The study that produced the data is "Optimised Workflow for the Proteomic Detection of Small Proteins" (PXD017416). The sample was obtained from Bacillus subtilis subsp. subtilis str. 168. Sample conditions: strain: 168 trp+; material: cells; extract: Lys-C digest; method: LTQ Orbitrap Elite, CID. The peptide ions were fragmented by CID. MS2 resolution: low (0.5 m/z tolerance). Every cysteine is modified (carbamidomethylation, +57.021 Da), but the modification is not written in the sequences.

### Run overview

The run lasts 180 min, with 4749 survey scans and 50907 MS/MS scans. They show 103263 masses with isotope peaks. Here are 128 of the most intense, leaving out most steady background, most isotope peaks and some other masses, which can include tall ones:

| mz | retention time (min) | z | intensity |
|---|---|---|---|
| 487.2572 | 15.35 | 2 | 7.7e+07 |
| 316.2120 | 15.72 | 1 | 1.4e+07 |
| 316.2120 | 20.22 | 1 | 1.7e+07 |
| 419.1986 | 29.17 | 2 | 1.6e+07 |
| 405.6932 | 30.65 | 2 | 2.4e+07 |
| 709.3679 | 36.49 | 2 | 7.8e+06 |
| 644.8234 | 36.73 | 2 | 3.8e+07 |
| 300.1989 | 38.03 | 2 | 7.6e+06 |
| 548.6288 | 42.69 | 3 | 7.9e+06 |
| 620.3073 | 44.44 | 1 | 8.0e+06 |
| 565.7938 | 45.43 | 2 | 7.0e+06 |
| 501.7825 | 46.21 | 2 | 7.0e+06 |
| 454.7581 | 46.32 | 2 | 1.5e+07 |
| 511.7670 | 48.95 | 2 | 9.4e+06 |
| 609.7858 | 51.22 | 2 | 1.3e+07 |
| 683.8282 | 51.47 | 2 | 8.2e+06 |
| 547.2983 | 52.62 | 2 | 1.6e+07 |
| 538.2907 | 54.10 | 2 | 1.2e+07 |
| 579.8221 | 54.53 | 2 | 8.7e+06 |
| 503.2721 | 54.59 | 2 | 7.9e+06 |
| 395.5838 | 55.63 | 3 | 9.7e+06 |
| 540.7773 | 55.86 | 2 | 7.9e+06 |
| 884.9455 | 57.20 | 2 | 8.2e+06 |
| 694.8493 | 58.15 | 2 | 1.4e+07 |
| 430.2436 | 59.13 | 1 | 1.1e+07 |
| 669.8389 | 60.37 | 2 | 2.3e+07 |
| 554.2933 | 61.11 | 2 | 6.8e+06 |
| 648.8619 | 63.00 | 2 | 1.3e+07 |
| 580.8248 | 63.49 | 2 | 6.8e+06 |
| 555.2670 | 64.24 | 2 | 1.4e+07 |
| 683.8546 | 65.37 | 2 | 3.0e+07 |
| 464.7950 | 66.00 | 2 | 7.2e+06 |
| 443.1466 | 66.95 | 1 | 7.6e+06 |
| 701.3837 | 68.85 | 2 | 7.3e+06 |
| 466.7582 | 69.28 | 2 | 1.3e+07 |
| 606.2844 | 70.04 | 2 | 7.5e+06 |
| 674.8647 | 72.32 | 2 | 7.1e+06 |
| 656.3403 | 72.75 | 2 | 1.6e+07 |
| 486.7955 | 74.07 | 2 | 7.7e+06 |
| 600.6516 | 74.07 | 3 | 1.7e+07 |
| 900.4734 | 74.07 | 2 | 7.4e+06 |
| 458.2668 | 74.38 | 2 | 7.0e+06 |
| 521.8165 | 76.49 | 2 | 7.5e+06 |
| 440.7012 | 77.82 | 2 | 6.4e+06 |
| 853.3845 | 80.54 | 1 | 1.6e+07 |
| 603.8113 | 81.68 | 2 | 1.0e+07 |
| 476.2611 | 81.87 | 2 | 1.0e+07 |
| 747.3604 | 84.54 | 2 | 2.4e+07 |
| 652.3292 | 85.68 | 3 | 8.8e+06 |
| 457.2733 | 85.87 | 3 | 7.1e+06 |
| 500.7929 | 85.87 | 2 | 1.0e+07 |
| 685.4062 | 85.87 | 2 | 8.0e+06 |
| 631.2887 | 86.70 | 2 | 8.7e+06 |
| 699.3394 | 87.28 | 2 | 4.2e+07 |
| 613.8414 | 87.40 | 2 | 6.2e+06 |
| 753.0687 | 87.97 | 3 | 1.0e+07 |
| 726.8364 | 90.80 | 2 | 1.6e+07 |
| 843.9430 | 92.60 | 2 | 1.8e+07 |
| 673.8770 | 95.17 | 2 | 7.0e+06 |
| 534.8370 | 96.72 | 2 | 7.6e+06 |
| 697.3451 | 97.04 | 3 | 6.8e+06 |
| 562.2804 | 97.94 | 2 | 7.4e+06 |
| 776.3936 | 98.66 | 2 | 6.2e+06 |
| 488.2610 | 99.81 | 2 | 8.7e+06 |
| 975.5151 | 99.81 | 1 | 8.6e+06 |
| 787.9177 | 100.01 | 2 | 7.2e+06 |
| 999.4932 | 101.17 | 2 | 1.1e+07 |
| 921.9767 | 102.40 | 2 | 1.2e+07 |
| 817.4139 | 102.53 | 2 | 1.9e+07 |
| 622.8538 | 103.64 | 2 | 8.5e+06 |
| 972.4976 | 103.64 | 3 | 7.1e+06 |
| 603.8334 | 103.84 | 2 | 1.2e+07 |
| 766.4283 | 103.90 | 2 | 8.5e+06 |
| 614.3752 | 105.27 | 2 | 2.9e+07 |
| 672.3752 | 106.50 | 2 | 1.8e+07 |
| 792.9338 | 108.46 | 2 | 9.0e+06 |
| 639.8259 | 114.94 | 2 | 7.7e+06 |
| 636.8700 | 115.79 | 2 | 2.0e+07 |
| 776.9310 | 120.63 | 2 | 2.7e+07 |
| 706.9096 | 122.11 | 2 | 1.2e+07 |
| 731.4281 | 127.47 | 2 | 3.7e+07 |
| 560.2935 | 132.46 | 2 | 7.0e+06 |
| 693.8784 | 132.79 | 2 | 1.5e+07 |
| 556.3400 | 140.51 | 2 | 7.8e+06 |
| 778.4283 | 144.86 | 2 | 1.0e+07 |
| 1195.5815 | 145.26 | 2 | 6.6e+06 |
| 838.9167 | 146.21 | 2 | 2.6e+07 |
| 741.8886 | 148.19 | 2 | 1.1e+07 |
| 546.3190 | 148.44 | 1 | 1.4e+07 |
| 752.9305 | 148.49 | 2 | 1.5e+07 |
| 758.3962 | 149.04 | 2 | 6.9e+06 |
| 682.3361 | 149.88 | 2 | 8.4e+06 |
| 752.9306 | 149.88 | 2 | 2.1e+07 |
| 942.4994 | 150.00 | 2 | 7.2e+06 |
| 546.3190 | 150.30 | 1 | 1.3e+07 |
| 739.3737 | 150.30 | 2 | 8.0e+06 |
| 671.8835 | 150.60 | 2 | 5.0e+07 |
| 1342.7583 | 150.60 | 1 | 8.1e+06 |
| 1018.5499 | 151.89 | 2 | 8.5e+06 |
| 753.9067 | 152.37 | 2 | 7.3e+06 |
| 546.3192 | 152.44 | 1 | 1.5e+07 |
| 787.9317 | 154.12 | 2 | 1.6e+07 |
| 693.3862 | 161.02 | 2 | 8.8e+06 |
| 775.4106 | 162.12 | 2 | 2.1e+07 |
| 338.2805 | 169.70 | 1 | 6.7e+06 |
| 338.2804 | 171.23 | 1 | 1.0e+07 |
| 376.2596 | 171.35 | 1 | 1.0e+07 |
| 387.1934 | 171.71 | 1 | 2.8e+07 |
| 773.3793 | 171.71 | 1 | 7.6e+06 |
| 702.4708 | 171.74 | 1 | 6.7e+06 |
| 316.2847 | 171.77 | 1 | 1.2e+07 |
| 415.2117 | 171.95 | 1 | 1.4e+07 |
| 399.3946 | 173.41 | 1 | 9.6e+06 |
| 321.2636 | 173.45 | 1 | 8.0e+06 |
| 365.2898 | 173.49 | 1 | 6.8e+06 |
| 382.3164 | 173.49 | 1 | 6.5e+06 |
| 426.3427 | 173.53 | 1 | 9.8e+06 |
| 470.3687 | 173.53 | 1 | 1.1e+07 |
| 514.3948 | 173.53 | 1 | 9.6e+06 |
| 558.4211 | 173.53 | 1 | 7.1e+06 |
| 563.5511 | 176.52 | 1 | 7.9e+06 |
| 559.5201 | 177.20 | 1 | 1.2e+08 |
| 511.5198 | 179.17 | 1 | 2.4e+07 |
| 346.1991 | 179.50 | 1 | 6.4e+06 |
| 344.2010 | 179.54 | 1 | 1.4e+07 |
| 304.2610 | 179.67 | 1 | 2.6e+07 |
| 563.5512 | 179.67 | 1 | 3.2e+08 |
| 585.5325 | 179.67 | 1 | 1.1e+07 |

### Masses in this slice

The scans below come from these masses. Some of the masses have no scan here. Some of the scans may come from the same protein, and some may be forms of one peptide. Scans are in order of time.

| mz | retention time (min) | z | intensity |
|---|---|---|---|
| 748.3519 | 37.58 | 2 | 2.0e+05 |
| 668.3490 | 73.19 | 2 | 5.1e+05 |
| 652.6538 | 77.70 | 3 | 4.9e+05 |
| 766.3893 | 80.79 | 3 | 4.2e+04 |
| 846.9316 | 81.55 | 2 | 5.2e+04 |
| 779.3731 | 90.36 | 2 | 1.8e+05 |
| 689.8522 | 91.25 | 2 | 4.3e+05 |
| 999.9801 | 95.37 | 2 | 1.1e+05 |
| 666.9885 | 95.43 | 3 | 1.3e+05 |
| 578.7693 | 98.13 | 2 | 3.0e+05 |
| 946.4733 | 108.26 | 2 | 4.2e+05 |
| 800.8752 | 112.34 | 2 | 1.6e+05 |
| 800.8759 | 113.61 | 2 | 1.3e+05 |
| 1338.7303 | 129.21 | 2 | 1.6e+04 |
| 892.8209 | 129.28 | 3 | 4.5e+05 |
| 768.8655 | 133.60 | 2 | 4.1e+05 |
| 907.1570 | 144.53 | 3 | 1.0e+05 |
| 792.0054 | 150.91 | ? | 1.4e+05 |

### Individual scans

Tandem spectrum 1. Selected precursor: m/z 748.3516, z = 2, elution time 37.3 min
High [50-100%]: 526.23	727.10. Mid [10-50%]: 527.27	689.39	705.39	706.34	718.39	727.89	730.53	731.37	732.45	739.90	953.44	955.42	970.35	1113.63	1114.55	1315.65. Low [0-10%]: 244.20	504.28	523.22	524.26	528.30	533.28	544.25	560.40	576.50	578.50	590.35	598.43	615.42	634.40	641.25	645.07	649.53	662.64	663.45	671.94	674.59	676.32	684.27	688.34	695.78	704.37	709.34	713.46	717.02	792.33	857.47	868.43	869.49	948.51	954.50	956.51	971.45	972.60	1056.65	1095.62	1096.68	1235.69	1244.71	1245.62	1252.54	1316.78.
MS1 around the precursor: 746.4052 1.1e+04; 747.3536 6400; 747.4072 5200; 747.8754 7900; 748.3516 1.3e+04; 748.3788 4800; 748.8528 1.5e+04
Fragment assignments: 526.23 [y5], 970.35 [b9], 953.44 [b9-NH3], 1113.63 [y11], 1114.55 [y11 isotope], 527.27 [y5 isotope], 955.42 [y9], 1315.65 [y13], 1244.71 [y12], 954.50 [b9-NH3 isotope], 971.45 [b9 isotope], 1252.54 [b12], 1245.62 [y12 isotope], 956.51 [y9 isotope], 1056.65 [y10], 1095.62 [y11-H2O], 868.43 [y8], 1316.78 [y13 isotope], 523.22 [b5-H2O], 244.20 [y2]
Proposed peptides:
- (carb)-HAMGTSDNIPANPK [0.90]
From: Probable siderophore-binding lipoprotein YfiY (yfiY, O31567)

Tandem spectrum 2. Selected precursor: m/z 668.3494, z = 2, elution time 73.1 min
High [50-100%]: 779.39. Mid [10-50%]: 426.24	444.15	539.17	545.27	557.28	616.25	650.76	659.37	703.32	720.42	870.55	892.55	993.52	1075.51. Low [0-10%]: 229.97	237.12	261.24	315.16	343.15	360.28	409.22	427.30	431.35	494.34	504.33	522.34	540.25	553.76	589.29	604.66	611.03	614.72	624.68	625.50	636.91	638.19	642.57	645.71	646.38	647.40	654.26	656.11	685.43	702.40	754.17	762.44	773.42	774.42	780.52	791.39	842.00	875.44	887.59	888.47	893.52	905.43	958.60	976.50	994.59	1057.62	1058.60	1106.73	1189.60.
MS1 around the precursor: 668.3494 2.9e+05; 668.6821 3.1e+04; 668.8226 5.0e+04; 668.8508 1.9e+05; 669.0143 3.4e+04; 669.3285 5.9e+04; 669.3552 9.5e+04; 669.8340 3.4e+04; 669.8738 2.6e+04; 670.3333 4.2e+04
Fragment assignments: 779.39 [y7], 659.37 [precursor-H2O++], 993.52 [y9], 892.55 [y8], 539.17 [b5-H2O], 616.25 [y6], 545.27 [y5], 444.15 [b4], 1075.51 [b10], 720.42 [b6], 557.28 [b5], 703.32 [b6-NH3], 426.24 [b4-H2O], 261.24 [y2], 791.39 [b7], 431.35 [y4], 229.97 [b2], 702.40 [b6-H2O], 774.42 [b7-NH3], 360.28 [y3], 1106.73 [y10], 905.43 [b8], 773.42 [b7-H2O], 1057.62 [b10-H2O], 553.76 [y10++], 780.52 [y7 isotope], 315.16 [a3], 875.44 [y8-NH3], 762.44 [y7-NH3], 994.59 [y9 isotope], 1189.60 [b11], 893.52 [y8 isotope]
Proposed peptides:
- DNLTLYANAVNK [0.99]
From: Probable siderophore-binding lipoprotein YfiY (yfiY, O31567)

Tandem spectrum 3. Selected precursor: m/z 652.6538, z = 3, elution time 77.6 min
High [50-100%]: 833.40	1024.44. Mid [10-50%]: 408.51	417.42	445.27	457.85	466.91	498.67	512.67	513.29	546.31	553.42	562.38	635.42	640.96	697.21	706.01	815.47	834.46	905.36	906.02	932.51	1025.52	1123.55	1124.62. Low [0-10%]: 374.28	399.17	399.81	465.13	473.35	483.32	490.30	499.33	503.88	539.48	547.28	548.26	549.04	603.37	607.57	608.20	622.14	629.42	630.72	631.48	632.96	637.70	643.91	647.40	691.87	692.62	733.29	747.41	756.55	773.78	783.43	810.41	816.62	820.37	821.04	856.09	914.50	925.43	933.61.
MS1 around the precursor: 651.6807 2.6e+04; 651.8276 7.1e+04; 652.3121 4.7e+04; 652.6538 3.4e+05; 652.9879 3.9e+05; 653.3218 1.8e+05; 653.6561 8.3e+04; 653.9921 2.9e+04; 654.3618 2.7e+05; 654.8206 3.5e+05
Fragment assignments: 833.40 [y8], 1024.44 [b10], 546.31 [y6], 562.38 [b11++], 512.67 [b10++], 1123.55 [b11], 905.36 [b18++], 834.46 [y8 isotope], 706.01 [b13++], 445.27 [y5], 417.42 [y8++], 1025.52 [b10 isotope], 815.47 [y8-H2O], 932.51 [y9], 553.42 [b11-H2O++], 457.85 [y9-H2O++], 466.91 [y9++], 1124.62 [b11 isotope], 925.43 [b9], 374.28 [y4], 547.28 [y6 isotope], 503.88 [b10-H2O++], 631.48 [y12++], 747.41 [b14-H2O++], 647.40 [y7], 810.41 [b8], 820.37 [b16++], 629.42 [y7-H2O], 933.61 [y9 isotope], 816.62 [y8-H2O isotope], 914.50 [y9-H2O], 756.55 [b14++]
Proposed peptides:
- SGNAHEVDDVVWTTAGGIK [0.99]
From: Probable siderophore-binding lipoprotein YfiY (yfiY, O31567)

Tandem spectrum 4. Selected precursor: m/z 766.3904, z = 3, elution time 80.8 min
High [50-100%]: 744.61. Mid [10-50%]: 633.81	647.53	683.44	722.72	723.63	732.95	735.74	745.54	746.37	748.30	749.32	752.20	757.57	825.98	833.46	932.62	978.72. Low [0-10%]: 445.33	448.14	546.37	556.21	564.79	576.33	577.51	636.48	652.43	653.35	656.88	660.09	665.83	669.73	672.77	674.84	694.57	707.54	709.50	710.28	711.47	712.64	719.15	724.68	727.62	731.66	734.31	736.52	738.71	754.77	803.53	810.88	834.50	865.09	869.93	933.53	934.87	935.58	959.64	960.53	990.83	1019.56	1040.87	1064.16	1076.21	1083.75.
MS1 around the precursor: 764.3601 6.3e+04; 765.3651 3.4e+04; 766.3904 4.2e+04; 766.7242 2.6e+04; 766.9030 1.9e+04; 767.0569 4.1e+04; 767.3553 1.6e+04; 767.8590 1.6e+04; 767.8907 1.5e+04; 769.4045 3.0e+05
Relative to scan 3, the neutral mass is about 341.21 Da heavier. The peaks in common include scan 3's y5, y6, y7, y8 and y9. Moved by the same mass, divided by the ion's charge: scan 3's b10++ to 683.44 (b13++ here), b11++ to 732.95 (b14++ here), b18++ to 1076.21 (b21++ here).
Fragment assignments: 833.46 [y8], 978.72 [y19++], 647.53 [y7], 683.44 [b13++], 932.62 [y9], 732.95 [b14++], 633.81 [b12++], 825.98 [b15++], 1076.21 [b21++], 934.87 [y18++], 834.50 [y8 isotope], 445.33 [y5], 546.37 [y6], 576.33 [b11++], 933.53 [y9 isotope]
Proposed peptides:
- (carb)-AVKSGNAHEVDDVVWTTAGGIK [0.75]
- AVK(carb)SGNAHEVDDVVWTTAGGIK [0.15]
From: Probable siderophore-binding lipoprotein YfiY (yfiY, O31567)

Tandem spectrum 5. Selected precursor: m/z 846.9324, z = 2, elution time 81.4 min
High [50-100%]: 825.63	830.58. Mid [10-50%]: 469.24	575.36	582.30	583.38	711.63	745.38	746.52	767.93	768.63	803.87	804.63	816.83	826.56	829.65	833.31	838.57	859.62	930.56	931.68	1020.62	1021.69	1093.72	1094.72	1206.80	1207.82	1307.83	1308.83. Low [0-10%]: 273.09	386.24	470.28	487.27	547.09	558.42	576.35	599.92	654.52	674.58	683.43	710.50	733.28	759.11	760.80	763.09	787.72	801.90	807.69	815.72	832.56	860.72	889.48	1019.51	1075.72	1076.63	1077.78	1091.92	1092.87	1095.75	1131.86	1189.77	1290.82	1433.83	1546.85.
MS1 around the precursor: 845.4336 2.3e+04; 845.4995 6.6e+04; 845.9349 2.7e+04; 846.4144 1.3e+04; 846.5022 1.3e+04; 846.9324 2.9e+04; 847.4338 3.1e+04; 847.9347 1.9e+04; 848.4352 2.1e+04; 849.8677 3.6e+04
Fragment assignments: 1093.72 [y10], 930.56 [y9], 582.30 [b5-H2O], 469.24 [b4-H2O], 1094.72 [y10 isotope], 1206.80 [y11], 931.68 [y9 isotope], 1207.82 [y11 isotope], 1307.83 [y12], 745.38 [b6-H2O], 575.36 [y5], 859.62 [y8], 487.27 [b4], 386.24 [b3], 1546.85 [b14], 654.52 [y12++], 273.09 [b2], 1019.51 [b9], 1076.63 [y10-NH3], 1075.72 [y10-H2O], 759.11 [y14-H2O++], 860.72 [y8 isotope], 674.58 [y6], 558.42 [y5-NH3], 1077.78 [y10-NH3 isotope], 1290.82 [y12-NH3], 1189.77 [y11-NH3]
Proposed peptides:
- (carb)-DNLTLYANAVNKADK [0.80]
From: Probable siderophore-binding lipoprotein YfiY (yfiY, O31567), if the peptide is right

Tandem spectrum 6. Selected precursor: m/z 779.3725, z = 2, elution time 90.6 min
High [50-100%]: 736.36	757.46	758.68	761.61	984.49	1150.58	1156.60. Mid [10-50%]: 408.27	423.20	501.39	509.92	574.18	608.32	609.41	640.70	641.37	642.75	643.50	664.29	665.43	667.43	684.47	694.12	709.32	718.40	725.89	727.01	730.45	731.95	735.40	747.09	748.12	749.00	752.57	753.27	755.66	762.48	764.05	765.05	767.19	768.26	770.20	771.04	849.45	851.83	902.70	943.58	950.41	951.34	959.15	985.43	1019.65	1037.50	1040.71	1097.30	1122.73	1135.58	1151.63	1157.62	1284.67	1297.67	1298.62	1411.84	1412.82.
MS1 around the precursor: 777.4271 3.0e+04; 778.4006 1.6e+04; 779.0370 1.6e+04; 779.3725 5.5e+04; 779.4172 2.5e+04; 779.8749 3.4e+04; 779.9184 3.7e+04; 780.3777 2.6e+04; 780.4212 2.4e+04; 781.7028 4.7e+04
Fragment assignments: 984.49 [y7], 1156.60 [y9], 574.18 [b5], 642.75 [y10++], 770.20 [precursor-H2O++], 985.43 [y7 isotope], 1157.62 [y9 isotope], 1411.84 [b11], 1135.58 [b9], 423.20 [y3], 1284.67 [y10]
Proposed peptides:
- SWKGDPWYDYLK [0.99]
From: Probable siderophore-binding lipoprotein YfiY (yfiY, O31567)

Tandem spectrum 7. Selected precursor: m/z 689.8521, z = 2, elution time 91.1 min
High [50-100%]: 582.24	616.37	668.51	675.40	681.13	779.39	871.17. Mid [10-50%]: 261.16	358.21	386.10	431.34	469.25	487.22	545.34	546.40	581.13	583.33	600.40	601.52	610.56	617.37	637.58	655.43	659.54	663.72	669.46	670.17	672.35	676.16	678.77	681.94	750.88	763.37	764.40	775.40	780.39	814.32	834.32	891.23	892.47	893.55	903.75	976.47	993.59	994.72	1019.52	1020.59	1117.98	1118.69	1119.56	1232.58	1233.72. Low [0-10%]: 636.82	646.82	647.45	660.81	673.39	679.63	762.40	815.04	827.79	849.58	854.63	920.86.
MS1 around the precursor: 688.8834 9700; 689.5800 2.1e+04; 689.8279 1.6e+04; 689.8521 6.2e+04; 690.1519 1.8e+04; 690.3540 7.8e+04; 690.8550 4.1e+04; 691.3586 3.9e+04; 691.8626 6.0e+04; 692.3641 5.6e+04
Against scan 2, the neutral mass is about 43.01 Da heavier. Shared peaks include scan 2's y2, y4, y5, y6, y7, y8 and y9. Shifted by that mass: that scan's b4 to 487.22, b5 to 600.40, b6 to 763.37, b7 to 834.32, b10 to 1118.69.
Fragment assignments: 681.13 [precursor-H2O++], 779.39 [y7], 582.24 [b5-H2O], 616.37 [y6], 763.37 [b6], 892.47 [y8], 780.39 [y7 isotope], 993.59 [y9], 545.34 [y5], 1118.69 [b10], 834.32 [b7], 1119.56 [b10 isotope], 994.72 [y9 isotope], 893.55 [y8 isotope], 386.10 [b3], 1019.52 [b9], 1232.58 [b11], 261.16 [y2], 469.25 [b4-H2O], 487.22 [b4], 617.37 [y6 isotope], 764.40 [b6 isotope], 431.34 [y4], 546.40 [y5 isotope], 358.21 [a3], 1020.59 [b9 isotope], 1233.72 [b11 isotope], 600.40 [b5], 762.40 [y7-NH3]
Proposed peptides:
- (carb)-DNLTLYANAVNK [0.80]
From: Probable siderophore-binding lipoprotein YfiY (yfiY, O31567), if the peptide is right

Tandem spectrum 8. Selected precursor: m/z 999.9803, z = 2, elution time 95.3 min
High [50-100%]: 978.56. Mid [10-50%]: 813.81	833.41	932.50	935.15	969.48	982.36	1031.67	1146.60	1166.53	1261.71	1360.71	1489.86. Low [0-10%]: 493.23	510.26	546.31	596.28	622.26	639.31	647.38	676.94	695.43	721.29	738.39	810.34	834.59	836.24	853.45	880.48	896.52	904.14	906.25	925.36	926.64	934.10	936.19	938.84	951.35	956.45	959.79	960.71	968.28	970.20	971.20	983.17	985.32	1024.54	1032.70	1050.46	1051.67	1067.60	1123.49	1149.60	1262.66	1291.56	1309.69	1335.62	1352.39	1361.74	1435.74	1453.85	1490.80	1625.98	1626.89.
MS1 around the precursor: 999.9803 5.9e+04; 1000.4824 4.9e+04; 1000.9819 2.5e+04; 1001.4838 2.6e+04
Relative to scan 3, this peptide measures about 43.01 Da heavier. Recurring here: scan 3's y6, y7, y8 and y9. Shifted by that mass: that scan's b8 to 853.45, b9 to 968.28, b10 to 1067.60, b11 to 1166.53.
Fragment assignments: 833.41 [y8], 1360.71 [y13], 1261.71 [y12], 1489.86 [y14], 1031.67 [y10], 932.50 [y9], 1146.60 [y11], 813.81 [y15++ or b15++], 1166.53 [b11], 935.15 [y18++], 968.28 [b9], 647.38 [y7], 639.31 [b6], 951.35 [b9-NH3], 1626.89 [y15], 1149.60 [b11-NH3], 1067.60 [b10], 853.45 [b8], 546.31 [y6], 738.39 [b7], 721.29 [b7-NH3], 622.26 [b6-NH3], 836.24 [b8-NH3], 1361.74 [y13 isotope], 493.23 [b5-NH3], 510.26 [b5], 834.59 [y8 isotope], 1262.66 [y12 isotope], 1335.62 [b12-NH3], 1435.74 [b13-H2O], 1050.46 [b10-NH3], 1490.80 [y14 isotope], 1032.70 [y10 isotope]
Proposed peptides:
- (carb)-SGNAHEVDDVVWTTAGGIK [0.60]
From: Probable siderophore-binding lipoprotein YfiY (yfiY, O31567), if the peptide is right

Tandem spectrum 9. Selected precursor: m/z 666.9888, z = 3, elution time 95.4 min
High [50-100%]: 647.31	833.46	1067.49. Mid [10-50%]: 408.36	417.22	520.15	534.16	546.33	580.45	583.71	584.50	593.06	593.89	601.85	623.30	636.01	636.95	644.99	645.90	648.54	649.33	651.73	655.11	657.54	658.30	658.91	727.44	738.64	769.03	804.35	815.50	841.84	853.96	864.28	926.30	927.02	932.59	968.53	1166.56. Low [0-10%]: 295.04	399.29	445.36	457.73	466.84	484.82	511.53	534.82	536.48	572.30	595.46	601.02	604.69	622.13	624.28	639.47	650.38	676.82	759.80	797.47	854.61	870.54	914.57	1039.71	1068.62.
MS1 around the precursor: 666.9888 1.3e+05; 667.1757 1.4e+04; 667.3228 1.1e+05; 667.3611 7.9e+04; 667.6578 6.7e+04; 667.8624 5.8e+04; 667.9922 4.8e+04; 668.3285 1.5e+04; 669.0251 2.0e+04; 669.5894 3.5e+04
Compared with scan 3, the neutral mass is about 43.00 Da heavier. The peaks in common include scan 3's y5, y6, y7, y8, y8++, y9 and y9++. Shifted by that mass, divided by the ion's charge: that scan's b9 to 968.53, b10 to 1067.49, b10++ to 534.16, b11 to 1166.56, b11++ to 583.71.
Fragment assignments: 833.46 [y8], 1067.49 [b10], 647.31 [y7], 546.33 [y6], 804.35 [b15-H2O++], 1166.56 [b11], 583.71 [b11++], 534.16 [b10++], 968.53 [b9], 927.02 [b18++], 417.22 [y8++], 815.50 [y8-H2O], 769.03 [b14-H2O++], 727.44 [b13++], 932.59 [y9], 841.84 [b16++], 445.36 [y5], 484.82 [b9++], 676.82 [b12++], 870.54 [b17++], 466.84 [y9++], 604.69 [y17+++], 457.73 [y9-H2O++], 1068.62 [b10 isotope], 914.57 [y9-H2O]
Proposed peptides:
- (carb)-SGNAHEVDDVVWTTAGGIK [0.65]
From: Probable siderophore-binding lipoprotein YfiY (yfiY, O31567), if the peptide is right

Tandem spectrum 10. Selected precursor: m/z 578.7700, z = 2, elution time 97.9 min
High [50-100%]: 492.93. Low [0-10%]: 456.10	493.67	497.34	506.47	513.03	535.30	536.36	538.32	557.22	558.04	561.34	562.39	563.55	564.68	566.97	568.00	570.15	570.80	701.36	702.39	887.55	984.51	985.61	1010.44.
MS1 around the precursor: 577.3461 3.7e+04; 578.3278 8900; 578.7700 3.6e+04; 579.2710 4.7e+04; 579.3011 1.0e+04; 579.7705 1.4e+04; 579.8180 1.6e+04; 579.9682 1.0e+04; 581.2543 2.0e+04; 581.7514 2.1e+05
Fragment assignments: 492.93 [y7++], 701.36 [y5], 984.51 [y7], 985.61 [y7 isotope], 702.39 [y5 isotope], 1010.44 [b8]
Proposed peptides:
- GDPWYDYLK [0.99]
From: Probable siderophore-binding lipoprotein YfiY (yfiY, O31567)

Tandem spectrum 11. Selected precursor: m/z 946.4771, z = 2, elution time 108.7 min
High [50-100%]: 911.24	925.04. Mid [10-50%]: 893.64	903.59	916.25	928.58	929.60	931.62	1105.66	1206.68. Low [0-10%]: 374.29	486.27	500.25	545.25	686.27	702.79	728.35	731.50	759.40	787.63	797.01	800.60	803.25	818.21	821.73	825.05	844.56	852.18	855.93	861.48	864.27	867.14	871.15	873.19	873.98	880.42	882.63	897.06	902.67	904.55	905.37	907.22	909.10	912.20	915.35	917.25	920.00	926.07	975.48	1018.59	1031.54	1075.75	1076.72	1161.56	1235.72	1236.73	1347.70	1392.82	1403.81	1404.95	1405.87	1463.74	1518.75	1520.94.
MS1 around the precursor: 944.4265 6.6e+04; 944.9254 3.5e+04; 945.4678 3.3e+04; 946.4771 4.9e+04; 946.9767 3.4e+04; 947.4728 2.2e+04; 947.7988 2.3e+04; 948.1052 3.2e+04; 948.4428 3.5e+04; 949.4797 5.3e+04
Fragment assignments: 1206.68 [y10], 931.62 [y7], 1105.66 [y9], 731.50 [y5], 1392.82 [y11], 686.27 [b5], 844.56 [y6], 759.40 [a6], 1018.59 [y8], 374.29 [y3], 545.25 [y4], 1520.94 [y12], 1347.70 [b11], 1031.54 [b9-NH3], 1518.75 [b12], 500.25 [b4], 1161.56 [b10]
Proposed peptides:
- WANQWTSSSLWK(carb)NLK [0.85]
From: Probable siderophore-binding lipoprotein YfiY (yfiY, O31567)

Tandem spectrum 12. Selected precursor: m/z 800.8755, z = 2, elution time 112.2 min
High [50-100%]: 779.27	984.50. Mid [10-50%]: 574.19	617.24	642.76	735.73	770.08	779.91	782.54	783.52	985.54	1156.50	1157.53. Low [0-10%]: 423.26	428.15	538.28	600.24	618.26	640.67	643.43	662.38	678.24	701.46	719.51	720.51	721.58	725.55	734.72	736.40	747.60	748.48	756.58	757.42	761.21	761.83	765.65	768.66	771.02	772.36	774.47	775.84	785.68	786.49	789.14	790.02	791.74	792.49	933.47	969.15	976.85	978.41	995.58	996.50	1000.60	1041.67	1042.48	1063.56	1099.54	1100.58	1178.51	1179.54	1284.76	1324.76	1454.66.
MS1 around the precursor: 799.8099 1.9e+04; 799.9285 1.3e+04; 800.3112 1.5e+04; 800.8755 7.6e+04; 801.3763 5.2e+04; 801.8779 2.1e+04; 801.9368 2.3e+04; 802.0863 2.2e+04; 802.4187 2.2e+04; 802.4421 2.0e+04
Against scan 6, this peptide measures about 43.01 Da heavier. Shared peaks include that scan's y3, y7, y9, y10 and y10++. Shifted by that mass: that scan's b5 to 617.24, b9 to 1178.51, b11 to 1454.66.
Fragment assignments: 984.50 [y7], 1156.50 [y9], 617.24 [b5], 985.54 [y7 isotope], 1157.53 [y9 isotope], 735.73 [y11++], 642.76 [y10++], 1178.51 [b9], 538.28 [y4], 1099.54 [y8], 600.24 [b5-NH3], 423.26 [y3], 701.46 [y5], 1284.76 [y10], 618.26 [b5 isotope], 1179.54 [b9 isotope], 1063.56 [b8], 1100.58 [y8 isotope], 428.15 [b3-NH3], 1454.66 [b11]
Proposed peptides:
- (carb)-SWKGDPWYDYLK [0.80]
From: Probable siderophore-binding lipoprotein YfiY (yfiY, O31567), if the peptide is right

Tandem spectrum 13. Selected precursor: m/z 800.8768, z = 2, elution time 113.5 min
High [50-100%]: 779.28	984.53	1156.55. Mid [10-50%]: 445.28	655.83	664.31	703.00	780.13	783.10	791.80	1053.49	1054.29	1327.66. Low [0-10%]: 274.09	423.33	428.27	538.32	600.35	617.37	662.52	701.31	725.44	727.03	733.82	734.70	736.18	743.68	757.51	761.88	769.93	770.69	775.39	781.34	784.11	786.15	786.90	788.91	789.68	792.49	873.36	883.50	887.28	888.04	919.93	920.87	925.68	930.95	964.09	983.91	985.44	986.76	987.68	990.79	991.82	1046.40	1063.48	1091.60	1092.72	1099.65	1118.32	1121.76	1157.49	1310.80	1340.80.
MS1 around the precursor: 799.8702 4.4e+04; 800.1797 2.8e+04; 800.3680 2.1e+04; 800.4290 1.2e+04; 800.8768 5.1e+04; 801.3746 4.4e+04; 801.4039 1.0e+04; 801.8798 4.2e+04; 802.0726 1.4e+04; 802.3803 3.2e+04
Compared with scan 6, this peptide measures about 43.01 Da heavier. Recurring here: scan 6's y3, y7 and y9. Moved by the same mass, divided by the ion's charge: scan 6's b5 to 617.37, y10 to 1327.66, y10++ to 664.31.
Fragment assignments: 984.53 [y7], 1156.55 [y9], 664.31 [y10++], 791.80 [precursor-H2O++], 1327.66 [y10], 445.28 [b3], 1099.65 [y8], 538.32 [y4], 617.37 [b5], 428.27 [b3-NH3], 757.51 [y11++], 701.31 [y5], 985.44 [y7 isotope], 1063.48 [b8], 274.09 [b2], 1157.49 [y9 isotope], 600.35 [b5-NH3], 883.50 [b7-NH3], 423.33 [y3], 1046.40 [b8-NH3]
Proposed peptides:
- SWK(carb)GDPWYDYLK [0.90]
From: Probable siderophore-binding lipoprotein YfiY (yfiY, O31567)

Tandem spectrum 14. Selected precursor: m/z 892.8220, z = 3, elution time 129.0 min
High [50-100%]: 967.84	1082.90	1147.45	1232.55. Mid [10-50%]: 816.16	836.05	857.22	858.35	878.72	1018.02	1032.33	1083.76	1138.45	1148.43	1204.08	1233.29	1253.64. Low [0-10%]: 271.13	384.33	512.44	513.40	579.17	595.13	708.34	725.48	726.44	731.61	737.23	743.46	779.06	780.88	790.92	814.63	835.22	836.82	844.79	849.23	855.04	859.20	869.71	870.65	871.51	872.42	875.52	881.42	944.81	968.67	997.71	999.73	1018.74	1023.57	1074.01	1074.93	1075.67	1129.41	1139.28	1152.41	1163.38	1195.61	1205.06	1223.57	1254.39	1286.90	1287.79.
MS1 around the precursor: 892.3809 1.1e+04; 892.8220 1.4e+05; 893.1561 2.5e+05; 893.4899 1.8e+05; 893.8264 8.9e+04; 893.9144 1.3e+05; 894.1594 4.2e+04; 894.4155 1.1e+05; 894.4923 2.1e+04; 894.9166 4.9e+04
Fragment assignments: 1232.55 [y23++], 967.84 [y18++], 1147.45 [y21++], 1082.90 [y20++], 1032.33 [y19++], 1138.45 [y21-H2O++], 1253.64 [b12], 1204.08 [y22++], 726.44 [b7-NH3], 743.46 [b7], 869.71 [y8], 725.48 [b7-H2O], 513.40 [b5], 384.33 [b4], 870.65 [y8 isotope], 271.13 [b3], 997.71 [y9]
Proposed peptides:
- NVGLETEPNVEAIAELKPDLIIGNK [0.90]
From: Probable siderophore-binding lipoprotein YfiY (yfiY, O31567)

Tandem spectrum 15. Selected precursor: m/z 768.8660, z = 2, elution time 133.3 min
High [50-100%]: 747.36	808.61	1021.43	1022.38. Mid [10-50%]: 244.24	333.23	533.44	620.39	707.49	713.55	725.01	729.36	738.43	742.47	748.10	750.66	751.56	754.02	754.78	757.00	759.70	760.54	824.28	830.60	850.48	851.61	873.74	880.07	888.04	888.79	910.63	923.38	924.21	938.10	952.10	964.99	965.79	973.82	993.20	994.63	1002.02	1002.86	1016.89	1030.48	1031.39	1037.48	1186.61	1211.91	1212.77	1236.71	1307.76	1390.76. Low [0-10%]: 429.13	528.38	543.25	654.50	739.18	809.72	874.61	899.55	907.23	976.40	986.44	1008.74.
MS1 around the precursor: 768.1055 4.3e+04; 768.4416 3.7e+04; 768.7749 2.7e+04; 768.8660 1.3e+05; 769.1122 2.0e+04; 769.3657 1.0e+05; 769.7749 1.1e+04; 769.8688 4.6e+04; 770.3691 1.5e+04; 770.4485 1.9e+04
Fragment assignments: 808.61 [y7], 994.63 [y8], 729.36 [b5], 707.49 [y6], 1307.76 [y11], 620.39 [y5], 1390.76 [b11], 533.44 [y4], 1236.71 [y10], 830.60 [b6], 1186.61 [b10-H2O], 333.23 [y2], 543.25 [b4], 899.55 [b7-H2O], 986.44 [b8-H2O], 654.50 [y11++], 809.72 [y7 isotope]
Proposed peptides:
- (carb)-WANQWTSSSLWK [0.90]
From: Probable siderophore-binding lipoprotein YfiY (yfiY, O31567)

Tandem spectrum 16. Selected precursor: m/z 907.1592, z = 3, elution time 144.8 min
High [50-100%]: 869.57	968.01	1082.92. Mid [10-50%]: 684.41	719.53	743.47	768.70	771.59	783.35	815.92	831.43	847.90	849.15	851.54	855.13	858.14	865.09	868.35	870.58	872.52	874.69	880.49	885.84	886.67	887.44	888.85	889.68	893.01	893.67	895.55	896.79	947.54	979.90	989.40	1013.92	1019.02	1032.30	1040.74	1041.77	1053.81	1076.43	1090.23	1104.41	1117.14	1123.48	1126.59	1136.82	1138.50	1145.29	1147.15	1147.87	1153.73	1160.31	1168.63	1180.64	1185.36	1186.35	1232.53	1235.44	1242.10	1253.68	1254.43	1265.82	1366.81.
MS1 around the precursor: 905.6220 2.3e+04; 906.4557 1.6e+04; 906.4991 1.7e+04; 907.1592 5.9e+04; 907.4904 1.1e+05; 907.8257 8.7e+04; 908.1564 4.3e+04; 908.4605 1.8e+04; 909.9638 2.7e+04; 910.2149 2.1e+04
Fragment assignments: 869.57 [y8], 870.58 [y8 isotope], 1253.68 [b12], 1032.30 [b19++], 1168.63 [y21++], 1040.74 [y9], 989.40 [y18++], 1053.81 [y19++], 1366.81 [b13], 719.53 [b14++], 1041.77 [y9 isotope], 1145.29 [b21++], 1265.82 [y11-NH3], 1104.41 [y20++], 743.47 [b7], 1153.73 [y10]
Proposed peptides:
- NVGLETEPNVEAIAELK(carb)PDLIIGNK [0.30]
From: Probable siderophore-binding lipoprotein YfiY (yfiY, O31567), if the peptide is right

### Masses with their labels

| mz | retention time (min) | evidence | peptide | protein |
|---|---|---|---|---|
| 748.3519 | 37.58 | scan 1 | (carb)-HAMGTSDNIPANPK | yfiY |
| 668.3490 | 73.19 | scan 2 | DNLTLYANAVNK | yfiY |
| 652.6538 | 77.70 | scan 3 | SGNAHEVDDVVWTTAGGIK | yfiY |
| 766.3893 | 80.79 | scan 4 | (carb)-AVKSGNAHEVDDVVWTTAGGIK (site uncertain) | yfiY |
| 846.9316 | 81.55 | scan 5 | (carb)-DNLTLYANAVNKADK (uncertain) | yfiY, if the peptide is right |
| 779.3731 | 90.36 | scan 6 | SWKGDPWYDYLK | yfiY |
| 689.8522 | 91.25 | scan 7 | (carb)-DNLTLYANAVNK (uncertain) | yfiY, if the peptide is right |
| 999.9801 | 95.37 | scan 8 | (carb)-SGNAHEVDDVVWTTAGGIK (uncertain) | yfiY, if the peptide is right |
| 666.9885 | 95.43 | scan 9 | (carb)-SGNAHEVDDVVWTTAGGIK (uncertain) | yfiY, if the peptide is right |
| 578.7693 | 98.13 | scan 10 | GDPWYDYLK | yfiY |
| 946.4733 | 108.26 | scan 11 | WANQWTSSSLWK(carb)NLK | yfiY |
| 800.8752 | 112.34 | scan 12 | (carb)-SWKGDPWYDYLK (uncertain) | yfiY, if the peptide is right |
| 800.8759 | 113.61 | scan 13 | SWK(carb)GDPWYDYLK | yfiY |
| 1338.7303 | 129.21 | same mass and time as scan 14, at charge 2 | NVGLETEPNVEAIAELKPDLIIGNK | yfiY |
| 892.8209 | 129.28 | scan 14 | NVGLETEPNVEAIAELKPDLIIGNK | yfiY |
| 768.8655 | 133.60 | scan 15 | (carb)-WANQWTSSSLWK | yfiY |
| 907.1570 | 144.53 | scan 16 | NVGLETEPNVEAIAELK(carb)PDLIIGNK (only a guess) | yfiY, if the peptide is right |
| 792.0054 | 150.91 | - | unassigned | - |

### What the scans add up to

- Scans 1, 2, 3, 4, 6, 10, 11, 13, 14 and 15: 9 peptides of Probable siderophore-binding lipoprotein YfiY (yfiY, O31567). These scans cover residues 42-55, 81-92, 100-124, 152-163 and 272-308 of its 325 residues. Scans 5, 7, 8, 9, 12 and 16 may belong here too.